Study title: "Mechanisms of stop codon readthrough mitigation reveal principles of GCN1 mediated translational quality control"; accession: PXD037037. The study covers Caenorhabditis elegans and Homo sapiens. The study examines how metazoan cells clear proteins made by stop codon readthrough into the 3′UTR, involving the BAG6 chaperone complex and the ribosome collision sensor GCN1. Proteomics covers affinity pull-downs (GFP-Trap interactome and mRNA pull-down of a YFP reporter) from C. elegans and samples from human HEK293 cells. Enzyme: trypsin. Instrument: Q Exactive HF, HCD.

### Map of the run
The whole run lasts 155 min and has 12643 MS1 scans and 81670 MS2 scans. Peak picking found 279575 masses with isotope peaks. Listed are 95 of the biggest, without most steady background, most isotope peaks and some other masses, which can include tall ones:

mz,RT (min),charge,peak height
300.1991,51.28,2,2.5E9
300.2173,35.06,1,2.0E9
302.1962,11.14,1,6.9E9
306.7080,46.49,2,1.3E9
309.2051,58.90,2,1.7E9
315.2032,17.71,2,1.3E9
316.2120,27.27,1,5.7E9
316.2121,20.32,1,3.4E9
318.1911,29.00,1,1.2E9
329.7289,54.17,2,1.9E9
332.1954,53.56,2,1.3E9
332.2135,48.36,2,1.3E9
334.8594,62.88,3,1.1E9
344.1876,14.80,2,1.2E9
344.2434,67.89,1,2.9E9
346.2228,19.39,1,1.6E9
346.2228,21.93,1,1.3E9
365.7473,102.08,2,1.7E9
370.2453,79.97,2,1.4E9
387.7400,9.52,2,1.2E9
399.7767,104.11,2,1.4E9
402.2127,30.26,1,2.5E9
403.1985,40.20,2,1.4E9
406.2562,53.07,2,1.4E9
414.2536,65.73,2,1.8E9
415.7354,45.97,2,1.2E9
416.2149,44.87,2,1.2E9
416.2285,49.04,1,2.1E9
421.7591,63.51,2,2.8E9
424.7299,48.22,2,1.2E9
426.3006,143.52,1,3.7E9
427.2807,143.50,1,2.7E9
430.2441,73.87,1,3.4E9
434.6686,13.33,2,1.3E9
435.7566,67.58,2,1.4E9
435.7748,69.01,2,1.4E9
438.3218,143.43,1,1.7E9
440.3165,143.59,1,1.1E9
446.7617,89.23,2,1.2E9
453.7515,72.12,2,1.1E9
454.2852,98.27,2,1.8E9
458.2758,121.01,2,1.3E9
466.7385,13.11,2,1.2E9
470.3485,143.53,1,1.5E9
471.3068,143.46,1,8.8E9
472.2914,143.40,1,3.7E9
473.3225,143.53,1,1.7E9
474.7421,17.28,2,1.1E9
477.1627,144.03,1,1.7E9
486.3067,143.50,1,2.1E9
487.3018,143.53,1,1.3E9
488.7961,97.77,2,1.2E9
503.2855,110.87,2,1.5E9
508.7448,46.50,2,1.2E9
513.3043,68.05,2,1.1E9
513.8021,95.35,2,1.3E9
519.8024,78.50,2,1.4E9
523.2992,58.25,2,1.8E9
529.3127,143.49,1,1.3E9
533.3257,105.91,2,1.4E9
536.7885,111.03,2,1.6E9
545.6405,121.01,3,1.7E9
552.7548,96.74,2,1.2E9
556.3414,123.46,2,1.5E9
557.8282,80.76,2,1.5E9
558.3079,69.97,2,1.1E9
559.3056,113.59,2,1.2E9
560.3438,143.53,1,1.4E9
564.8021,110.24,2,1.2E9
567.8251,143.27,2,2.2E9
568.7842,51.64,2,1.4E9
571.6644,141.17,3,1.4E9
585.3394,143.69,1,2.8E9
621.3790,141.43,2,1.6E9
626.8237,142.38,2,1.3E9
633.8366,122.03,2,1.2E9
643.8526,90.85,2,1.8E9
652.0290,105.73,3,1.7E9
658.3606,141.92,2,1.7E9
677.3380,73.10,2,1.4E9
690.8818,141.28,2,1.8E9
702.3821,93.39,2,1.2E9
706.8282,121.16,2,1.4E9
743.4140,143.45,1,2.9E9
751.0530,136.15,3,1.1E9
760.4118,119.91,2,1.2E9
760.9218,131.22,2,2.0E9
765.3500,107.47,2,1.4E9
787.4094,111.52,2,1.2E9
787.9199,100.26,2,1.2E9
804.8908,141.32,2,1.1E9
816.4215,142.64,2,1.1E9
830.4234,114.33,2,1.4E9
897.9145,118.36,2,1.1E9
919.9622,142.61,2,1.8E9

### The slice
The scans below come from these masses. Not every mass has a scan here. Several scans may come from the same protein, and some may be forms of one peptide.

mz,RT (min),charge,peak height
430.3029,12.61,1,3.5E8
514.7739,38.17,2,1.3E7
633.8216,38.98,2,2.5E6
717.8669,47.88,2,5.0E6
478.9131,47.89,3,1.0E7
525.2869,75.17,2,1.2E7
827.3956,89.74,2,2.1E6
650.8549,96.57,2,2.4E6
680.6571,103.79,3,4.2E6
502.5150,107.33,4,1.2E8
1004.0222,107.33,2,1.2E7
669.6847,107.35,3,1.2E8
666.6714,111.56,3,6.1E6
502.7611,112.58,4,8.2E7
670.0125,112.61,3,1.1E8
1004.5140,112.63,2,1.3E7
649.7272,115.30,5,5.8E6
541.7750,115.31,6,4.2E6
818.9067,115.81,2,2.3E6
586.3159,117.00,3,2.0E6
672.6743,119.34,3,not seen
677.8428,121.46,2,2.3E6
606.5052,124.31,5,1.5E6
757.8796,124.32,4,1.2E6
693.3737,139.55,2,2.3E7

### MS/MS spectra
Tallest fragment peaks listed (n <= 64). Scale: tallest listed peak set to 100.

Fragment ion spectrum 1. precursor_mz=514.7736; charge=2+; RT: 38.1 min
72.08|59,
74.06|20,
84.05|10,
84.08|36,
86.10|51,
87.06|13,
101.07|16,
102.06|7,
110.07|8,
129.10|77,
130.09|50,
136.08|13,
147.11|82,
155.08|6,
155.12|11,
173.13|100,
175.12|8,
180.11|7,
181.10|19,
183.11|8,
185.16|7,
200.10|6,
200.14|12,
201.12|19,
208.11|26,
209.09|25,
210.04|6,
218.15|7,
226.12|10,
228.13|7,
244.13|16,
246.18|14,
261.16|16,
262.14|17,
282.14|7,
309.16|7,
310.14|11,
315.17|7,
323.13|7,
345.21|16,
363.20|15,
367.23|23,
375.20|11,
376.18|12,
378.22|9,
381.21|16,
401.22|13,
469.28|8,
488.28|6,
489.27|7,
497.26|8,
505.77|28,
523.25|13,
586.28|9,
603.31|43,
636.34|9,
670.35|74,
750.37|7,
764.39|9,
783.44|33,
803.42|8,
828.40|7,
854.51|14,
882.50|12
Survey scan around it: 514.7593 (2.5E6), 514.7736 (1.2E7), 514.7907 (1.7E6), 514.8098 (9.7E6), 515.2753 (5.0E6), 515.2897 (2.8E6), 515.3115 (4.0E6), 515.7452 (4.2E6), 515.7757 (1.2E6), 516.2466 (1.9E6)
Peak labels: 147.11: y1+; 261.16: y2+; 376.18: y3+; 489.27: y4+; 603.31: y5+; 803.42: y7+; 226.12: b2+; 129.10: y1-H2O+; 130.09: y1-NH3+; 244.13: y2-NH3+; 586.28: y5-NH3+; 208.11: b2-H2O+; 209.09: b2-NH3+; 309.16: b3-H2O+; 310.14: b3-NH3+; 523.25: b5-NH3+; 636.34: b6-NH3+; 750.37: b7-H2O+; 101.07: a1+; 505.77: p-H2O++; 173.13: internal-TV-CO; 183.11: internal-TV-H2O; 200.14: internal-NL-CO; 201.12: internal-TV; 228.13: internal-NL; 315.17: internal-TVN; 72.08: Imm-V; 74.06: Imm-T; 84.05: Imm-Q-NH3; 84.08: Imm-K-NH3; 86.10: Imm-L/I; 87.06: Imm-N
Peptide call: QPTVNLN[+0.9840]NK
Posterior probability: 0.50
Other possibilities: QPTVNLNN[+0.9840]K (0.45)
Source protein: Small ribosomal subunit protein uS17 (rps-11, Q20206)

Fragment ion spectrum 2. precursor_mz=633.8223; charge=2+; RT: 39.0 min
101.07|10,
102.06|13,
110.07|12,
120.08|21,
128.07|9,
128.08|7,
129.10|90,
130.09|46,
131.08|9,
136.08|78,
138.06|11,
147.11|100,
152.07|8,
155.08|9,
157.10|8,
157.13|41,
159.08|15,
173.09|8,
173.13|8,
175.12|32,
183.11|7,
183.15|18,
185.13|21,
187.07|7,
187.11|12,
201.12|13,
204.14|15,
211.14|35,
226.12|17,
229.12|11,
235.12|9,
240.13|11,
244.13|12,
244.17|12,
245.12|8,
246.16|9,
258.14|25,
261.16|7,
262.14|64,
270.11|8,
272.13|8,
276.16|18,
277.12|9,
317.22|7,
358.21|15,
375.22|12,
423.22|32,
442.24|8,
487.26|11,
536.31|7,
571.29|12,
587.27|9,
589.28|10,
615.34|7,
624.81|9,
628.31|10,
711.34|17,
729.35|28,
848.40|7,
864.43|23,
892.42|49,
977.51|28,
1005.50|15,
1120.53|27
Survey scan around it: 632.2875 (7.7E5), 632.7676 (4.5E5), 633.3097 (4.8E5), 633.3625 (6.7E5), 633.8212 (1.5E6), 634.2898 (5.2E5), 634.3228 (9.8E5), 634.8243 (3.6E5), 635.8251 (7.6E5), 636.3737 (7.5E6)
Peak labels: 147.11: y1+; 262.14: y2+; 375.22: y3+; 272.13: b2+; 442.24: b4+; 571.29: b5+; 628.31: b6+; 729.35: b7+; 892.42: b8+; 1005.50: b9+; 1120.53: b10+; 129.10: y1-H2O+; 130.09: y1-NH3+; 244.13: y2-H2O+; 245.12: y2-NH3+; 711.34: b7-H2O+; 864.43: a8+; 977.51: a9+; 131.08: internal-GT-CO; 159.08: internal-GT; 187.07: internal-DA; 201.12: internal-VE-CO; 229.12: internal-VE; 102.06: Imm-E; 136.08: Imm-Y
Peptide call: RDAVEGTYIDK
Posterior probability: 0.99
Source protein: Small ribosomal subunit protein uS17 (rps-11, Q20206)

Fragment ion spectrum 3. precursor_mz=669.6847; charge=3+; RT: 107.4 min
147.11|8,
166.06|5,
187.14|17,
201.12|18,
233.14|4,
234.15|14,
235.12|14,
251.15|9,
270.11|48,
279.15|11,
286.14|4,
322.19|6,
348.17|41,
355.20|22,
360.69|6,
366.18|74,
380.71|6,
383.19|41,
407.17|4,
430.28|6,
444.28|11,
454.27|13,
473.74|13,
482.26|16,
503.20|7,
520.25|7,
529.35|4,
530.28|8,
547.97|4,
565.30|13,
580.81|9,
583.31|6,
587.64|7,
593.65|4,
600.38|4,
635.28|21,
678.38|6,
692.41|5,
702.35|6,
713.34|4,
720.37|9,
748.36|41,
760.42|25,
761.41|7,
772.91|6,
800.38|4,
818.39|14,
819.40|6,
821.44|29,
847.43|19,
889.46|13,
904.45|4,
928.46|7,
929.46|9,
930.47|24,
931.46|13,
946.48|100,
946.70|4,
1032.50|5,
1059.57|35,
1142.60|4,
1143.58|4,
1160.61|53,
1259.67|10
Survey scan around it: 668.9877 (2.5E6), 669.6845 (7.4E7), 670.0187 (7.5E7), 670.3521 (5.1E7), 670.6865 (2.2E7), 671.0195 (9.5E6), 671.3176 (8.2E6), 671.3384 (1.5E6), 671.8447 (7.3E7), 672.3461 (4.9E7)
Peak labels: 147.11: y1+; 234.15: y2+; 444.28: y4+; 600.38: y5+; 760.42: y6+; 380.71: y6++; 889.46: y7+; 946.48: y8+; 473.74: y8++; 1059.57: y9+; 530.28: y9++; 1160.61: y10+; 580.81: y10++; 1259.67: y11+; 772.91: y14++; 821.44: y15++; 366.18: b3+; 520.25: b5+; 635.28: b6+; 748.36: b7+; 847.43: b8+; 928.46: y8-H2O+; 929.46: y8-NH3+; 1142.60: y10-H2O+; 1143.58: y10-NH3+; 678.38: y12-NH3++; 348.17: b3-H2O+; 930.47: b9-H2O+; 201.12: a2+; 720.37: a7+; 235.12: internal-HP; 251.15: internal-IH; 270.11: internal-PGD; 286.14: internal-GDL; 383.19: internal-PGDL; 407.17: internal-HPGD; 482.26: internal-PGDLV; 503.20: internal-GEC[+57.0215]R; 583.31: internal-PGDLVT
Peptide call: DIHPGDLVTIGEC[+57.0215]RPLSK
Posterior probability: 0.99
Source protein: Small ribosomal subunit protein uS17 (rps-11, Q20206)

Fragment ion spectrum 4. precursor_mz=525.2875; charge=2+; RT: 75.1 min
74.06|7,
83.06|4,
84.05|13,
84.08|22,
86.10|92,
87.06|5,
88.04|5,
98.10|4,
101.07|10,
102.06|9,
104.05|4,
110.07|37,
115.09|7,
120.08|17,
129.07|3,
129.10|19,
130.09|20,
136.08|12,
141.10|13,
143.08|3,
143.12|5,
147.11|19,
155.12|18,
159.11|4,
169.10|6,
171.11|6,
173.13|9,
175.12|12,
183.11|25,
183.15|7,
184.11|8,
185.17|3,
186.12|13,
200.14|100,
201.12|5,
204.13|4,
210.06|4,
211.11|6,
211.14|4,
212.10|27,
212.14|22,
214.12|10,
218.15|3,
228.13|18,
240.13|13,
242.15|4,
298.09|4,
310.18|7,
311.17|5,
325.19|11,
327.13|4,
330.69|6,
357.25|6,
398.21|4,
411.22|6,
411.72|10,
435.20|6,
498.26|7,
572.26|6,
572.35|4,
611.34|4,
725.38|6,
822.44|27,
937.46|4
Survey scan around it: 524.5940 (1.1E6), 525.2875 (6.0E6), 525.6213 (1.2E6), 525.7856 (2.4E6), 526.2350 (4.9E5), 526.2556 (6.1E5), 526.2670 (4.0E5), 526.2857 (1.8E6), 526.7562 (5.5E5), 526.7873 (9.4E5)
Peak labels: 147.11: y1+; 310.18: y2+; 411.22: y3+; 498.26: y4+; 611.34: y5+; 725.38: y6+; 822.44: y7+; 411.72: y7++; 228.13: b2+; 325.19: b3+; 129.10: y1-H2O+; 130.09: y1-NH3+; 211.11: b2-NH3+; 87.06: a1+; 200.14: a2+; 173.13: internal-LS-CO; 183.11: internal-LS-H2O; 183.15: internal-IP-CO; 184.11: internal-PN-CO; 201.12: internal-LS; 211.14: internal-IP; 212.10: internal-PN; 74.06: Imm-T; 84.08: Imm-K-NH3; 86.10: Imm-L/I; 136.08: Imm-Y
Peptide call: NIPNLSTYK
Posterior probability: 0.99
Source protein: Brix domain-containing protein (lpd-6, O44991)

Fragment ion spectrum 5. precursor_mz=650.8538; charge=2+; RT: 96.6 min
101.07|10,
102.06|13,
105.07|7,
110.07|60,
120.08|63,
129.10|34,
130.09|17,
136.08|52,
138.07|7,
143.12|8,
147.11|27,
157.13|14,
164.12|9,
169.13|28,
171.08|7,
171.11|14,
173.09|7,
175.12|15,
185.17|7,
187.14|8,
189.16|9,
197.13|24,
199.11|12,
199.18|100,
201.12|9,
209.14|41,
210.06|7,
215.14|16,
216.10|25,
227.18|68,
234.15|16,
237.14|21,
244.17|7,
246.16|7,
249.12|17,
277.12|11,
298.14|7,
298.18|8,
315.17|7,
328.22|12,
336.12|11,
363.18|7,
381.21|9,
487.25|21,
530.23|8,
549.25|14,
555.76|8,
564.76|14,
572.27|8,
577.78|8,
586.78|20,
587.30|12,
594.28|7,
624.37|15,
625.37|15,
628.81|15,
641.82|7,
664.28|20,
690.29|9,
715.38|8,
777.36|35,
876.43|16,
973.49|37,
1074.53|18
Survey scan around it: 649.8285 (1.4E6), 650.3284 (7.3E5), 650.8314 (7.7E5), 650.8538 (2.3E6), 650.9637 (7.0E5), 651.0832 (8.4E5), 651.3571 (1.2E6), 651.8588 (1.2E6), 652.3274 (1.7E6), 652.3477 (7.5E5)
Peak labels: 147.11: y1+; 234.15: y2+; 363.18: y3+; 549.25: y5+; 664.28: y6+; 777.36: y7+; 876.43: y8+; 973.49: y9+; 487.25: y9++; 1074.53: y10+; 227.18: b2+; 328.22: b3+; 129.10: y1-H2O+; 130.09: y1-NH3+; 199.18: a2+; 298.18: internal-TPV; 102.06: Imm-E
Peptide call: LITPVLDADESK
Posterior probability: 0.99
Source protein: MARVEL domain-containing protein (C39H7.4, Q18550)

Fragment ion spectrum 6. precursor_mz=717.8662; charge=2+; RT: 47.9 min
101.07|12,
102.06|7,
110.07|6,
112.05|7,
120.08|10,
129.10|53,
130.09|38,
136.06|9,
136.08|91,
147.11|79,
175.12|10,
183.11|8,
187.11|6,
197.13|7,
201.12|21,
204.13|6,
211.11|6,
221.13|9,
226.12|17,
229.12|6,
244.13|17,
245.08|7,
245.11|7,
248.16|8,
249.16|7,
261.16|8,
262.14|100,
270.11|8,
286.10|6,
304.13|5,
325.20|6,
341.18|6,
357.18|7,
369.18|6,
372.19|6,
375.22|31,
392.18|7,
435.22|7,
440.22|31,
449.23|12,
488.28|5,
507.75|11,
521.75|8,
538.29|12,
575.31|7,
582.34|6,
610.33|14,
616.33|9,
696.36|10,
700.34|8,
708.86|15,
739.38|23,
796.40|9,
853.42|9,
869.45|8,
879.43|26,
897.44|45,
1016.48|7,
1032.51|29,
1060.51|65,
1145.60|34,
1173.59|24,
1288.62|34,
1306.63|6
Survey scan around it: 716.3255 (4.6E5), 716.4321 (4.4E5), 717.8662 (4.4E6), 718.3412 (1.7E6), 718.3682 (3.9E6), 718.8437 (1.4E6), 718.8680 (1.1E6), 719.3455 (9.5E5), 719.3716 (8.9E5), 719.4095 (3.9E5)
Against scan 2, this peptide measures about 168.09 Da heavier. The peaks in common include scan 2's y1+, y2+ and y3+. Shifted by that mass: that scan's b2+ to 440.22 (b4+ here), b4+ to 610.33 (b6+ here), b5+ to 739.38 (b7+ here), b6+ to 796.40 (b8+ here), b7+ to 897.44 (b9+ here).
Peak labels: 147.11: y1+; 262.14: y2+; 375.22: y3+; 538.29: y4+; 696.36: y6+; 325.20: b3+; 440.22: b4+; 610.33: b6+; 739.38: b7+; 796.40: b8+; 897.44: b9+; 449.23: b9++; 1060.51: b10+; 1173.59: b11+; 1288.62: b12+; 129.10: y1-H2O+; 130.09: y1-NH3+; 244.13: y2-H2O+; 245.11: y2-NH3+; 879.43: b9-H2O+; 521.75: b10-H2O++; 582.34: a6+; 869.45: a9+; 1032.51: a10+; 1145.60: a11+; 708.86: p-H2O++; 201.12: internal-VE-CO; 211.11: internal-VE-H2O; 229.12: internal-VE; 357.18: internal-AVEG; 392.18: internal-YID; 435.22: internal-GTYI; 102.06: Imm-E; 136.08: Imm-Y
Peptide call: APRDAVEGTYIDK
Posterior probability: 0.99
Source protein: Small ribosomal subunit protein uS17 (rps-11, Q20206)

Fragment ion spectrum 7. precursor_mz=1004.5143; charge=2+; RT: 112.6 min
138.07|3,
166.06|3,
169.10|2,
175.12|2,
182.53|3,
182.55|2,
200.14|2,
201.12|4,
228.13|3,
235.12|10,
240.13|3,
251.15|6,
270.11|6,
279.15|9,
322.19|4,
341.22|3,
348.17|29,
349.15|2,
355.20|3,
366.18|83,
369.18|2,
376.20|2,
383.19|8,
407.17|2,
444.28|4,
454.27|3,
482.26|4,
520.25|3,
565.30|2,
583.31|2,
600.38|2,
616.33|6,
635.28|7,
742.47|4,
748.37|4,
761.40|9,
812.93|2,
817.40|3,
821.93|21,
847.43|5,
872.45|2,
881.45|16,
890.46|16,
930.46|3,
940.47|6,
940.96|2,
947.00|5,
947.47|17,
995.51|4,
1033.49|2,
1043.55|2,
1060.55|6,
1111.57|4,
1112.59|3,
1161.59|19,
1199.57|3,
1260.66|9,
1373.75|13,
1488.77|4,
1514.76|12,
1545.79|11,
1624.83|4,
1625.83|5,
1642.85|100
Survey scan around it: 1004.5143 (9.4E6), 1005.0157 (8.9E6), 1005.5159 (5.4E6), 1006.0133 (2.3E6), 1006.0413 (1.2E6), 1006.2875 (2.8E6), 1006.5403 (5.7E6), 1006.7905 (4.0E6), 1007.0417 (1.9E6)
Peak labels: -
Peptide call: no peptide assigned

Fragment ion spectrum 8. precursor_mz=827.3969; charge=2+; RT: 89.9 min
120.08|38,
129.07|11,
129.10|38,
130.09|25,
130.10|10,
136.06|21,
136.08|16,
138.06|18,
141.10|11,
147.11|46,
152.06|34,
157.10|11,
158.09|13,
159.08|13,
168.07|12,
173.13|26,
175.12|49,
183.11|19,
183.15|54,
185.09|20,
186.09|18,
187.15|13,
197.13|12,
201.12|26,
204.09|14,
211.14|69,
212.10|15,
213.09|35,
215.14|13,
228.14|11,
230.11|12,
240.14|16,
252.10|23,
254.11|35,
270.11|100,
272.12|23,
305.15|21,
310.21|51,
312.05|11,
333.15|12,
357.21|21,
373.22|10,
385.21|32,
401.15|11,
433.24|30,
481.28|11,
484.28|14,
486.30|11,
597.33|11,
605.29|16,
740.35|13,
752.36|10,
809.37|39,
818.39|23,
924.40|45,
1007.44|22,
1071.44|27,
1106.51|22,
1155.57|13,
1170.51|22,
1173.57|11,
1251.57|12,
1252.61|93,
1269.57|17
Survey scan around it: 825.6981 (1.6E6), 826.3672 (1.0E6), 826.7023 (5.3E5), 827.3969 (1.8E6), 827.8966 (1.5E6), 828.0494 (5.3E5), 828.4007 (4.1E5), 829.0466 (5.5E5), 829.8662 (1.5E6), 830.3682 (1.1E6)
Peak labels: 147.11: y1+; 433.24: y4+; 605.29: y6+; 752.36: y7+; 809.37: y8+; 924.40: y9+; 1071.44: y10+; 1170.51: y11+; 1269.57: y12+; 740.35: y14++; 272.12: b3+; 385.21: b4+; 484.28: b5+; 1106.51: b11+; 129.10: y1-H2O+; 130.09: y1-NH3+; 1007.44: y10-CH4SO+; 1251.57: y12-H2O+; 254.11: b3-H2O+; 357.21: a4+; 818.39: p-H2O++; 310.21: internal-PLV; 120.08: Imm-F
Peptide call: SSPLVVM[+15.9949]N[+0.9840]GFGDGTQK
Posterior probability: 0.99
Source protein: Brix domain-containing protein (lpd-6, O44991)

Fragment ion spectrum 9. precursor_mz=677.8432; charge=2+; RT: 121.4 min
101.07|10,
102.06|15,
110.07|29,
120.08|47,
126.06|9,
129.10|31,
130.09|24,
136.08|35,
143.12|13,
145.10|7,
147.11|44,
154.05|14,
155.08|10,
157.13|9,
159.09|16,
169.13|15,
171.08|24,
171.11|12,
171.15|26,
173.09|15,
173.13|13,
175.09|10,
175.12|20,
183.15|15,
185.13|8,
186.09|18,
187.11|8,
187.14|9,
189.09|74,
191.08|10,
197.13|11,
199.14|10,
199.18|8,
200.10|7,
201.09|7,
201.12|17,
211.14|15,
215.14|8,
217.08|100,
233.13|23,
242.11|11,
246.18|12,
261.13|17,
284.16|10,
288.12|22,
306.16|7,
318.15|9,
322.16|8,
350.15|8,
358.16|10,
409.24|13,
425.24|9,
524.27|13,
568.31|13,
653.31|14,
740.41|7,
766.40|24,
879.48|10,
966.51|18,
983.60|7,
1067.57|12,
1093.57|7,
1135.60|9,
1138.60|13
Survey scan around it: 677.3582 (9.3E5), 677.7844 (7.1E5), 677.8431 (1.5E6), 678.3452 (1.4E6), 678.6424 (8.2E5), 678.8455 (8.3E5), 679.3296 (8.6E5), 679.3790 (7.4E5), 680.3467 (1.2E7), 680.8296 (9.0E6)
Peak labels: 147.11: y1+; 246.18: y2+; 409.24: y3+; 524.27: y4+; 653.31: y5+; 766.40: y6+; 879.48: y7+; 966.51: y8+; 1067.57: y9+; 1138.60: y10+; 217.08: b2+; 288.12: b3+; 129.10: y1-H2O+; 130.09: y1-NH3+; 189.09: a2+; 358.16: internal-LED; 102.06: Imm-E; 136.08: Imm-Y
Peptide call: SEATSILEDYVK
Posterior probability: 0.99
Source protein: DNA polymerase delta subunit 3 (CELE_R04F11.3, Q21730)

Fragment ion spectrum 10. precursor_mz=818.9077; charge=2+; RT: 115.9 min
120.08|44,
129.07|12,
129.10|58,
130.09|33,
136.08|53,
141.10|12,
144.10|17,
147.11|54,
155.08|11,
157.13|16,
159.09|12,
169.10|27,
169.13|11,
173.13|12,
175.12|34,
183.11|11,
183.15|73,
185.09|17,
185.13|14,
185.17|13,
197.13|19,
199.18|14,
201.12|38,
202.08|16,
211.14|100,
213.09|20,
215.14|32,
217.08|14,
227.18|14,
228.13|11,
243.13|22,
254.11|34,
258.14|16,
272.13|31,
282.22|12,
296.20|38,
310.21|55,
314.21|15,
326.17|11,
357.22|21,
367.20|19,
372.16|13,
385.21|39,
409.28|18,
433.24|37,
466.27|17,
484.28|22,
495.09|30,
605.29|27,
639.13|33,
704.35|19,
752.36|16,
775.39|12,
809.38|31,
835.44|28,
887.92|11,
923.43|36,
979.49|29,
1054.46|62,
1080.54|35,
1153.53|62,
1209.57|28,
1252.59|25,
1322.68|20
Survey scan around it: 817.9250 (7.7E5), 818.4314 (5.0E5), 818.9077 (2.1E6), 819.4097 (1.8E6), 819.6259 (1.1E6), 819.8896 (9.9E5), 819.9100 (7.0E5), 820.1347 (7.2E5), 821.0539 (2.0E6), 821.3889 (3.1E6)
Compared with scan 8, the neutral mass is about 16.98 Da lighter. Shared peaks include that scan's b3+, b4+, b5+, y1+, y4+, y6+, y7+ and y8+. Moved by the same mass: that scan's y10+ to 1054.46, y11+ to 1153.53, y12+ to 1252.59.
Peak labels: 147.11: y1+; 433.24: y4+; 605.29: y6+; 752.36: y7+; 809.38: y8+; 923.43: y9+; 1054.46: y10+; 1153.53: y11+; 1252.59: y12+; 775.39: y15++; 272.13: b3+; 385.21: b4+; 484.28: b5+; 129.10: y1-H2O+; 130.09: y1-NH3+; 258.14: y2-NH3+; 254.11: b3-H2O+; 367.20: b4-H2O+; 466.27: b5-H2O+; 357.22: a4+; 310.21: internal-PLV; 409.28: internal-PLVV; 120.08: Imm-F
Peptide call: SSPLVVMNGFGDGTQK
Posterior probability: 0.99
Source protein: Brix domain-containing protein (lpd-6, O44991)

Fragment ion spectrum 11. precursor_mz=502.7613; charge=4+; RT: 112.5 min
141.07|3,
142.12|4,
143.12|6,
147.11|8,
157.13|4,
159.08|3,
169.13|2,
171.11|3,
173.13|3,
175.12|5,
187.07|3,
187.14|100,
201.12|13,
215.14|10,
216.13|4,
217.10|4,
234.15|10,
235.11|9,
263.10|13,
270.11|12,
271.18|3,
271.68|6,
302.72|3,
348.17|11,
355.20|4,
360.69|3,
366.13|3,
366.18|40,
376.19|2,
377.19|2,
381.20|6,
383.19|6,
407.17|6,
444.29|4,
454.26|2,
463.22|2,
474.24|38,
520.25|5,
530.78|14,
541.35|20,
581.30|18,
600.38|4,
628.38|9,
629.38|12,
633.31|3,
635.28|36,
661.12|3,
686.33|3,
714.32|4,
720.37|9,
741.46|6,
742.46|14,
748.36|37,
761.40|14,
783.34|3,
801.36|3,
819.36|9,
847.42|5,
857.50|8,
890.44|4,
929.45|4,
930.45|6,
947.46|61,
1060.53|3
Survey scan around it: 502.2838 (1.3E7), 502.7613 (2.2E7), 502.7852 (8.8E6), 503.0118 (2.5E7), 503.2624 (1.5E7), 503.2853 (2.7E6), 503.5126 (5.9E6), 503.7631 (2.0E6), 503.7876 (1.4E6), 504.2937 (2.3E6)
Against scan 3, the neutral mass is about 0.98 Da heavier. The peaks in common include that scan's b3+, b5+, b6+, b7+, b8+, y1+, y2+ and y4+. Shifted by that mass, divided by the ion's charge: scan 3's y6+ to 761.40, y6++ to 381.20, y7+ to 890.44, y8+ to 947.46, y8++ to 474.24.
Peak labels: 147.11: y1+; 234.15: y2+; 444.29: y4+; 761.40: y6+; 381.20: y6++; 890.44: y7+; 947.46: y8+; 474.24: y8++; 530.78: y9++; 581.30: y10++; 366.18: b3+; 520.25: b5+; 635.28: b6+; 748.36: b7+; 847.42: b8+; 216.13: y2-H2O+; 929.45: y8-H2O+; 348.17: b3-H2O+; 720.37: a7+; 143.12: internal-IG-CO; 159.08: internal-GE-CO; 171.11: internal-IG; 173.13: internal-VT-CO; 187.07: internal-GE; 187.14: internal-TI-CO; 201.12: internal-VT; 215.14: internal-TI; 270.11: internal-PGD; 383.19: internal-PGDL; 407.17: internal-HPGD
Peptide call: DIHPGDLVTIGEC[+57.0215]R[+0.9840]PLSK
Posterior probability: 0.85
Source protein: Small ribosomal subunit protein uS17 (rps-11, Q20206)

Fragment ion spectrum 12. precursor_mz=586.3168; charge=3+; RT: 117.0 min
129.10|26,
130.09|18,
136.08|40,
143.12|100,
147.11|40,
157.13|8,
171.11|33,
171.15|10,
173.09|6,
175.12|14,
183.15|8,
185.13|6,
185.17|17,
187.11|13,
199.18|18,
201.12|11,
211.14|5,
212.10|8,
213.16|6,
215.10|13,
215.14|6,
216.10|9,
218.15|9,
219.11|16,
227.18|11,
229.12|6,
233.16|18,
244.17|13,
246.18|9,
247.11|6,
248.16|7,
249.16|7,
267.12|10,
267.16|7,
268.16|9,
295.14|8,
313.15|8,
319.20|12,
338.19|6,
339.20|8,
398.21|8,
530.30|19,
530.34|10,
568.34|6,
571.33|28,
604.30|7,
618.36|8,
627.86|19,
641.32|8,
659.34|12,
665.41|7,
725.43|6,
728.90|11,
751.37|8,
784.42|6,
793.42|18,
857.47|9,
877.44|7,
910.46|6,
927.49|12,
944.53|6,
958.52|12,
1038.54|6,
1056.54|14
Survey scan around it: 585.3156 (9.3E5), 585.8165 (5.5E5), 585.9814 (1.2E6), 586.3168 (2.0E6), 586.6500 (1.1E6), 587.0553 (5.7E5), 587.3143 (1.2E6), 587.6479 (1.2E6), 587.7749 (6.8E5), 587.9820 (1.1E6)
Peak labels: 147.11: y1+; 218.15: y2+; 319.20: y3+; 530.30: y5+; 659.34: y6+; 571.33: y10++; 627.86: y11++; 728.90: y13++; 793.42: y14++; 171.11: b2+; 129.10: y1-H2O+; 130.09: y1-NH3+; 201.12: y2-NH3+; 641.32: y6-H2O+; 784.42: y14-H2O++; 143.12: a2+; 173.09: internal-TA; 185.17: internal-LV-CO; 212.10: internal-PN; 213.16: internal-LV; 216.10: internal-NT; 229.12: internal-DL; 295.14: internal-PNT-H2O; 313.15: internal-PNT
Peptide call: GLESDLRNLVEPNTAK via the M+1 peak
Posterior probability: 0.99
Source protein: Brix domain-containing protein (lpd-6, O44991)

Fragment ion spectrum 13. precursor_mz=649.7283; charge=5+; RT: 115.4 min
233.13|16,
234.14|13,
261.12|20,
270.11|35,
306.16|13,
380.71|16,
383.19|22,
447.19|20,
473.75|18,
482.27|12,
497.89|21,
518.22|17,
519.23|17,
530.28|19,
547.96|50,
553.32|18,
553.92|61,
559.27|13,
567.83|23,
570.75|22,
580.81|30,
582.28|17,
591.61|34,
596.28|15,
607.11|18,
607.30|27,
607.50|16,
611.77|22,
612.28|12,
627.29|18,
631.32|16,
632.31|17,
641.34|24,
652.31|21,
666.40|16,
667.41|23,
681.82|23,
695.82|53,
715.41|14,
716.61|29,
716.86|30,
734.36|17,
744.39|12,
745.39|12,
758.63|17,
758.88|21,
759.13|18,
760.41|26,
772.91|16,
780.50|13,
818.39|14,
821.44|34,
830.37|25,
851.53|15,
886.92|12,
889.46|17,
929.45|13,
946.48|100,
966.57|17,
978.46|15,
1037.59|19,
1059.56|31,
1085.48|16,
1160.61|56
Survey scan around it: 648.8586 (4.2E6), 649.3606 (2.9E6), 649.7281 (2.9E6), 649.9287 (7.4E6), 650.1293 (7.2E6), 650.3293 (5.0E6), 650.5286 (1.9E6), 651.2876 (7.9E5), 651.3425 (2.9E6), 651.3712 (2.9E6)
Against scan 3, the neutral mass is about 1237.57 Da heavier. Recurring here: scan 3's y8+, y8++, y9+, y9++, y10+, y10++, y14++ and y15++.
Peak labels: 234.14: y2+; 760.41: y6+; 380.71: y6++; 889.46: y7+; 946.48: y8+; 473.75: y8++; 1059.56: y9+; 530.28: y9++; 1160.61: y10+; 580.81: y10++; 744.39: y13++; 772.91: y14++; 821.44: y15++; 547.96: y15+++; 383.19: b4+; 929.45: y8-NH3+; 270.11: internal-PGD; 306.16: internal-PAH
Peptide call: N[+0.9840]VPAHC[+57.0215]SPAFRDIHPGDLVTIGEC[+57.0215]RPLSK
Posterior probability: 0.80
Source protein: Small ribosomal subunit protein uS17 (rps-11, Q20206), if the peptide is right

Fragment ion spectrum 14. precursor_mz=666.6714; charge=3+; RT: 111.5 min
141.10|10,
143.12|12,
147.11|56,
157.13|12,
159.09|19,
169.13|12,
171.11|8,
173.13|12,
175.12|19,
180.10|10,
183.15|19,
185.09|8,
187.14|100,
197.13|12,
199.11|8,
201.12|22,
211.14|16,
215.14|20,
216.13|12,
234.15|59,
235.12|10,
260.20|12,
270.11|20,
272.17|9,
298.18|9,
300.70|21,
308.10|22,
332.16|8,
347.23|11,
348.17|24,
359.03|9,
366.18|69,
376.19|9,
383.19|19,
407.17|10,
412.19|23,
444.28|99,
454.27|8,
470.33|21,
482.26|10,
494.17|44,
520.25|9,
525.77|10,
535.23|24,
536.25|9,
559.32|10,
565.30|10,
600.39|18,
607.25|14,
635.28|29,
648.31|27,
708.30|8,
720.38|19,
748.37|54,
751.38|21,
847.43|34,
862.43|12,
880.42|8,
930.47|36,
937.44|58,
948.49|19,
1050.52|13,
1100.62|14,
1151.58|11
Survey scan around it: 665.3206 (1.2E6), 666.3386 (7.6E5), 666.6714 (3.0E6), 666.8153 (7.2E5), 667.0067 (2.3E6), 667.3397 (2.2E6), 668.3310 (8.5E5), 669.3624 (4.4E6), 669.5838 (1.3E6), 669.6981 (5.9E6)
Compared with scan 3, the neutral mass is about 9.04 Da lighter. Recurring here: that scan's b5+, b6+, b7+, b8+, y1+, y2+, y4+ and y5+. Shifted by that mass, divided by the ion's charge: that scan's y6+ to 751.38, y6++ to 376.19, y7+ to 880.42, y8+ to 937.44, y9+ to 1050.52.
Peak labels: 147.11: y1+; 234.15: y2+; 347.23: y3+; 444.28: y4+; 600.39: y5+; 300.70: y5++; 751.38: y6+; 376.19: y6++; 880.42: y7+; 937.44: y8+; 1050.52: y9+; 525.77: y9++; 1151.58: y10+; 366.18: b3+; 520.25: b5+; 635.28: b6+; 748.37: b7+; 847.43: b8+; 948.49: b9+; 216.13: y2-H2O+; 348.17: b3-H2O+; 930.47: b9-H2O+; 201.12: a2+; 143.12: internal-IG-CO; 171.11: internal-IG; 183.15: internal-PL-CO; 187.14: internal-TI-CO; 197.13: internal-TI-H2O; 211.14: internal-PL; 215.14: internal-TI; 235.12: internal-HP; 270.11: internal-PGD; 298.18: internal-PLS; 308.10: internal-C[+47.9847]R; 383.19: internal-PGDL; 407.17: internal-HPGD; 482.26: internal-PGDLV; 494.17: internal-GEC[+47.9847]R
Peptide call: DIHPGDLVTIGEC[+47.9847]RPLSK
Posterior probability: 0.90
Source protein: Small ribosomal subunit protein uS17 (rps-11, Q20206)

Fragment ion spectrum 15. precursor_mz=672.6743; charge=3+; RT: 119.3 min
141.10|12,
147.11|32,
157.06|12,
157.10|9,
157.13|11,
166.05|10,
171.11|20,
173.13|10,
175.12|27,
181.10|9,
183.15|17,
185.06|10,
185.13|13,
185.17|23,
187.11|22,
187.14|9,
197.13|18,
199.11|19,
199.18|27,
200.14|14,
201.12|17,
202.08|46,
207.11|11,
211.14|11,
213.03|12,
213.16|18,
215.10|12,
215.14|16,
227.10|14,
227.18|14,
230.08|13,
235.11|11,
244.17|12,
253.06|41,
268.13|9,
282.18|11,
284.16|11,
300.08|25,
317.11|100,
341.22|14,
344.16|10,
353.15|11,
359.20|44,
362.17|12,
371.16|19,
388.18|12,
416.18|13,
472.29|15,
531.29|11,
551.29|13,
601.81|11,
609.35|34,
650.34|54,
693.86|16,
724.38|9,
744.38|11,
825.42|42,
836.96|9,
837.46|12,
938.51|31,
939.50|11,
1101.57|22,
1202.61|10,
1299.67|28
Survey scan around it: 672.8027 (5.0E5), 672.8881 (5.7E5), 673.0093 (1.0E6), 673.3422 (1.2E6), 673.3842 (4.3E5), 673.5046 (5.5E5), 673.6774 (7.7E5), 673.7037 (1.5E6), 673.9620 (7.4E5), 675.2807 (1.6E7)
Peak labels: 175.12: y1+; 359.20: y3+; 472.29: y4+; 609.35: y5+; 724.38: y6+; 825.42: y7+; 938.51: y8+; 1101.57: y9+; 551.29: y9++; 1202.61: y10+; 601.81: y10++; 1299.67: y11+; 650.34: y11++; 693.86: y12++; 744.38: y13++; 202.08: b2+; 317.11: b3+; 416.18: b4+; 185.06: b2-NH3+; 300.08: b3-NH3+; 388.18: a4+; 171.11: internal-PT-CO; 181.10: internal-PT-H2O; 183.15: internal-LP-CO; 185.17: internal-VL-CO; 187.11: internal-DV-CO; 187.14: internal-LT-CO; 197.13: internal-LT-H2O; 199.11: internal-PT; 211.14: internal-LP; 213.16: internal-VL; 215.10: internal-DV; 215.14: internal-LT; 230.08: internal-ND; 344.16: internal-PTY-H2O; 362.17: internal-PTY
Peptide call: SNDVLTSPTYITDHLPSR
Posterior probability: 0.99
Source protein: MARVEL domain-containing protein (C39H7.4, Q18550)

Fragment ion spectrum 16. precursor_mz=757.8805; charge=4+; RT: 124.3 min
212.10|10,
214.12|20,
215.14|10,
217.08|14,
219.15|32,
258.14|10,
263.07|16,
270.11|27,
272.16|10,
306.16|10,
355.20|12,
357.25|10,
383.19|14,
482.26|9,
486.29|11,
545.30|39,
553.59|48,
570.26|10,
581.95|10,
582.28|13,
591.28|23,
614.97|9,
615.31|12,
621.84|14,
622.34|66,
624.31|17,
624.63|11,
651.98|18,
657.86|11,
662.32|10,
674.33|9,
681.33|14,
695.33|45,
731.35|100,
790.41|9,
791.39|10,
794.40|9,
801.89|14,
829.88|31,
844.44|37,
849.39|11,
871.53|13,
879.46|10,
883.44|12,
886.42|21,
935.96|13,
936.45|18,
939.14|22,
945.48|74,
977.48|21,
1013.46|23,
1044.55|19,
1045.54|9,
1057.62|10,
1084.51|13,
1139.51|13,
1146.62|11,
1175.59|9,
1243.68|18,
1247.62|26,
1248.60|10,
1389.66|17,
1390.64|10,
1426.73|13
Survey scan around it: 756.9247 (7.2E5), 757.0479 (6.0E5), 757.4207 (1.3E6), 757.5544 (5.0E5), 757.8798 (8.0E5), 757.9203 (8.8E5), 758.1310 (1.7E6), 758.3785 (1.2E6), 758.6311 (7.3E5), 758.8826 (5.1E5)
Peak labels: 545.30: y4+; 674.33: y5+; 731.35: y6+; 844.44: y7+; 945.48: y8+; 1044.55: y9+; 1426.73: y13+; 1175.59: y21++; 939.14: y25+++; 214.12: b2+; 801.89: b14++; 936.45: b17++; 624.63: b17+++; 662.32: b18+++; 1084.51: b20-NH3++; 270.11: internal-PGD; 272.16: internal-TIG; 306.16: internal-PAH; 383.19: internal-PGDL; 482.26: internal-PGDLV
Peptide call: NVPAHC[+57.0215]SPAFRDIHPGDLVTIGEC[+57.0215]RPL
Posterior probability: 0.90
Source protein: Small ribosomal subunit protein uS17 (rps-11, Q20206)

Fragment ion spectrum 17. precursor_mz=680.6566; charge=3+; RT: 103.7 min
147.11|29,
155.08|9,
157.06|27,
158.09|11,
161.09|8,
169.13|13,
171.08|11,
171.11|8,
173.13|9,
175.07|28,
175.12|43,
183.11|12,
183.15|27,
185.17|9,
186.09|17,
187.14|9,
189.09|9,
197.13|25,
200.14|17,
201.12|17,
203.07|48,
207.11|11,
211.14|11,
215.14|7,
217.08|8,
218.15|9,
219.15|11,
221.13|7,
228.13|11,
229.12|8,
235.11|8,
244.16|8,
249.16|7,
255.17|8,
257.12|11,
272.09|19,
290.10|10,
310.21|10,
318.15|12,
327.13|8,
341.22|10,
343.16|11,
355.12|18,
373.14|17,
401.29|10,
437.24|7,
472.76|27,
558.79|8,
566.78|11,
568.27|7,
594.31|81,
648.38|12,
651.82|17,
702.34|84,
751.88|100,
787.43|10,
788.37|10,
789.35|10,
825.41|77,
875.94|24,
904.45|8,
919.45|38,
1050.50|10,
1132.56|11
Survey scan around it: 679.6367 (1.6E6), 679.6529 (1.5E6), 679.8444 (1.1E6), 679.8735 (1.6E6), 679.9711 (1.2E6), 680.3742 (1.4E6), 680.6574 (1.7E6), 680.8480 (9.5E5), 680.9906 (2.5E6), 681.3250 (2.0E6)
Peak labels: 175.12: y1+; 401.29: y3+; 472.76: y7++; 558.79: y9++; 594.31: y10++; 651.82: y11++; 702.34: y12++; 751.88: y13++; 825.41: y14++; 875.94: y15++; 919.45: y16++; 203.07: b2+; 290.10: b3+; 158.09: y1-NH3+; 272.09: b3-H2O+; 373.14: b4-H2O+; 175.07: a2+; 161.09: internal-ST-CO; 171.08: internal-ST-H2O; 173.13: internal-VT-CO; 183.11: internal-VT-H2O; 189.09: internal-ST; 201.12: internal-VT; 217.08: internal-TD
Peptide call: SDSTFVTDAGDREEELLR
Posterior probability: 0.99
Source protein: Zinc transporter ZIP8 (zipt-15, U4PS08)

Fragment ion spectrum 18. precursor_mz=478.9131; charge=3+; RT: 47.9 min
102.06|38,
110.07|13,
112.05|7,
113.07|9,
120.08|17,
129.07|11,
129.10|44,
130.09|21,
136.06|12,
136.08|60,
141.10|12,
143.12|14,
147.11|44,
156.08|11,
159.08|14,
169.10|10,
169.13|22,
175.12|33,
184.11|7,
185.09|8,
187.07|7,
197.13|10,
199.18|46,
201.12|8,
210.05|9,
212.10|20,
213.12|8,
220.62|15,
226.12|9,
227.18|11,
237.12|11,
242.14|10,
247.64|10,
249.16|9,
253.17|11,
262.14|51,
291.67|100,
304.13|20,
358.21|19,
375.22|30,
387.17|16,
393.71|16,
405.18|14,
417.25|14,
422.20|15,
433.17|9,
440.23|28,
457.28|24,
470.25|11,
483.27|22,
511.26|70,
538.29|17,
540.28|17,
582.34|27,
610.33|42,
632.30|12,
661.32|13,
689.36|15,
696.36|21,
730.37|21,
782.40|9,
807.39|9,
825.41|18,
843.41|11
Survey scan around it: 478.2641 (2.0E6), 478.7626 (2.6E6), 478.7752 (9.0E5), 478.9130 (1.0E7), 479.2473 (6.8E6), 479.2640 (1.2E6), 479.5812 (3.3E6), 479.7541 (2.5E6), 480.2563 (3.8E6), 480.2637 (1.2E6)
The same neutral mass as scan 6, in a different charge state and at about the same time. Shared peaks include that scan's b4+, b6+, y1+, y2+, y3+, y4+ and y6+.
Peak labels: 147.11: y1+; 262.14: y2+; 375.22: y3+; 538.29: y4+; 696.36: y6+; 825.41: y7+; 169.10: b2+; 440.23: b4+; 220.62: b4++; 511.26: b5+; 610.33: b6+; 129.10: y1-H2O+; 130.09: y1-NH3+; 807.39: y7-H2O+; 212.10: b4-NH3++; 141.10: a2+; 483.27: a5+; 582.34: a6+; 102.06: Imm-E; 136.08: Imm-Y
Peptide call: APRDAVEGTYIDK
Posterior probability: 0.99
Source protein: Small ribosomal subunit protein uS17 (rps-11, Q20206)

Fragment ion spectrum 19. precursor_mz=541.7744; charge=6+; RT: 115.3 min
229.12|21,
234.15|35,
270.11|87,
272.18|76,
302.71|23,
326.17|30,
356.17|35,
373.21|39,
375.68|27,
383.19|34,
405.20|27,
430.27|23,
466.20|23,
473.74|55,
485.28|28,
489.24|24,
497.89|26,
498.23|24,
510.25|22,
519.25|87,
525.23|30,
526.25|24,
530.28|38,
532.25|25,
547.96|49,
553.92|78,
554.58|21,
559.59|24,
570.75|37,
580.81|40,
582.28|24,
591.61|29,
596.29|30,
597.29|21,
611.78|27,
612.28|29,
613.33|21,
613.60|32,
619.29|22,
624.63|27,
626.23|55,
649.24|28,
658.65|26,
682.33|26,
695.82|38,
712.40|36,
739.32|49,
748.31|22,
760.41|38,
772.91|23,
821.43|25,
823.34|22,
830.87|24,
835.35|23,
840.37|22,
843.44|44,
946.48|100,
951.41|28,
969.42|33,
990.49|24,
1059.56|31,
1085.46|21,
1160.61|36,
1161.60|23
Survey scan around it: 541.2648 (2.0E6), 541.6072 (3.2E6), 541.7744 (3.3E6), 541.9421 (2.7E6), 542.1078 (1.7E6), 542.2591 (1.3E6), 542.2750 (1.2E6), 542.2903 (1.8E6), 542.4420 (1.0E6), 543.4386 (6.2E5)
Peak labels: 234.15: y2+; 760.41: y6+; 946.48: y8+; 473.74: y8++; 1059.56: y9+; 530.28: y9++; 1160.61: y10+; 580.81: y10++; 772.91: y14++; 821.43: y15++; 547.96: y15+++; 383.19: b4+; 270.11: internal-PGD
Peptide call: N[+0.9840]VPAHC[+57.0215]SPAFRDIHPGDLVTIGEC[+57.0215]RPLSK via the M+1 peak
Posterior probability: 0.85
Source protein: Small ribosomal subunit protein uS17 (rps-11, Q20206)

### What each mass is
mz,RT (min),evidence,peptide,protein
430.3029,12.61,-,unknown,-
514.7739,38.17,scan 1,QPTVNLN[+0.9840]NK (site uncertain),rps-11
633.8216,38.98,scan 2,RDAVEGTYIDK,rps-11
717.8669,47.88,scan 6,APRDAVEGTYIDK,rps-11
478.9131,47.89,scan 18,APRDAVEGTYIDK,rps-11
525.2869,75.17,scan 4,NIPNLSTYK,lpd-6
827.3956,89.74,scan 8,SSPLVVM[+15.9949]N[+0.9840]GFGDGTQK,lpd-6
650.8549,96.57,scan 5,LITPVLDADESK,C39H7.4
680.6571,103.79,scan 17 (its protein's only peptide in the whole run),SDSTFVTDAGDREEELLR,zipt-15 (rests on one peptide)
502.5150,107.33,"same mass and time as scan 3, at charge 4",DIHPGDLVTIGEC[+57.0215]RPLSK,rps-11
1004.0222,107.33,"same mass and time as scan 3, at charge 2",DIHPGDLVTIGEC[+57.0215]RPLSK,rps-11
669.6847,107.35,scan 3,DIHPGDLVTIGEC[+57.0215]RPLSK,rps-11
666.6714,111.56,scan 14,DIHPGDLVTIGEC[+47.9847]RPLSK,rps-11
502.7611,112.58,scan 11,DIHPGDLVTIGEC[+57.0215]R[+0.9840]PLSK,rps-11
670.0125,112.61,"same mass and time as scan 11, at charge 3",DIHPGDLVTIGEC[+57.0215]R[+0.9840]PLSK,rps-11
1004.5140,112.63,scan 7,unknown,-
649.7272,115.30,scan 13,N[+0.9840]VPAHC[+57.0215]SPAFRDIHPGDLVTIGEC[+57.0215]RPLSK (uncertain),"rps-11, if the peptide is right"
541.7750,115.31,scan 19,N[+0.9840]VPAHC[+57.0215]SPAFRDIHPGDLVTIGEC[+57.0215]RPLSK via the M+1 peak,rps-11
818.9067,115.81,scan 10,SSPLVVMNGFGDGTQK,lpd-6
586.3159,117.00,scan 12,GLESDLRNLVEPNTAK via the M+1 peak,lpd-6
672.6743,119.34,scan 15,SNDVLTSPTYITDHLPSR,C39H7.4
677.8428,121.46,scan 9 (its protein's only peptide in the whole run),SEATSILEDYVK,DNA polymerase delta subunit 3 (Q21730) (rests on one peptide)
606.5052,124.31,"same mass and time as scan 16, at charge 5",NVPAHC[+57.0215]SPAFRDIHPGDLVTIGEC[+57.0215]RPL,rps-11
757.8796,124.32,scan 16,NVPAHC[+57.0215]SPAFRDIHPGDLVTIGEC[+57.0215]RPL,rps-11
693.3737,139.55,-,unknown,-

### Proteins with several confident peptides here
- Scans 1, 2, 3, 6, 11, 14, 16, 18 and 19: 6 peptides of Small ribosomal subunit protein uS17 (rps-11, Q20206). These scans cover residues 12-20, 43-55 and 105-133 of its 155 residues. Scan 13 may belong here too.
- Scans 4, 8, 10 and 12: 3 peptides of Brix domain-containing protein (lpd-6, O44991). These scans cover residues 72-87, 164-179 and 251-259 of its 573 residues.
- Scans 5 and 15: 2 peptides of MARVEL domain-containing protein (C39H7.4, Q18550). These scans cover residues 47-64 and 166-177 of its 391 residues.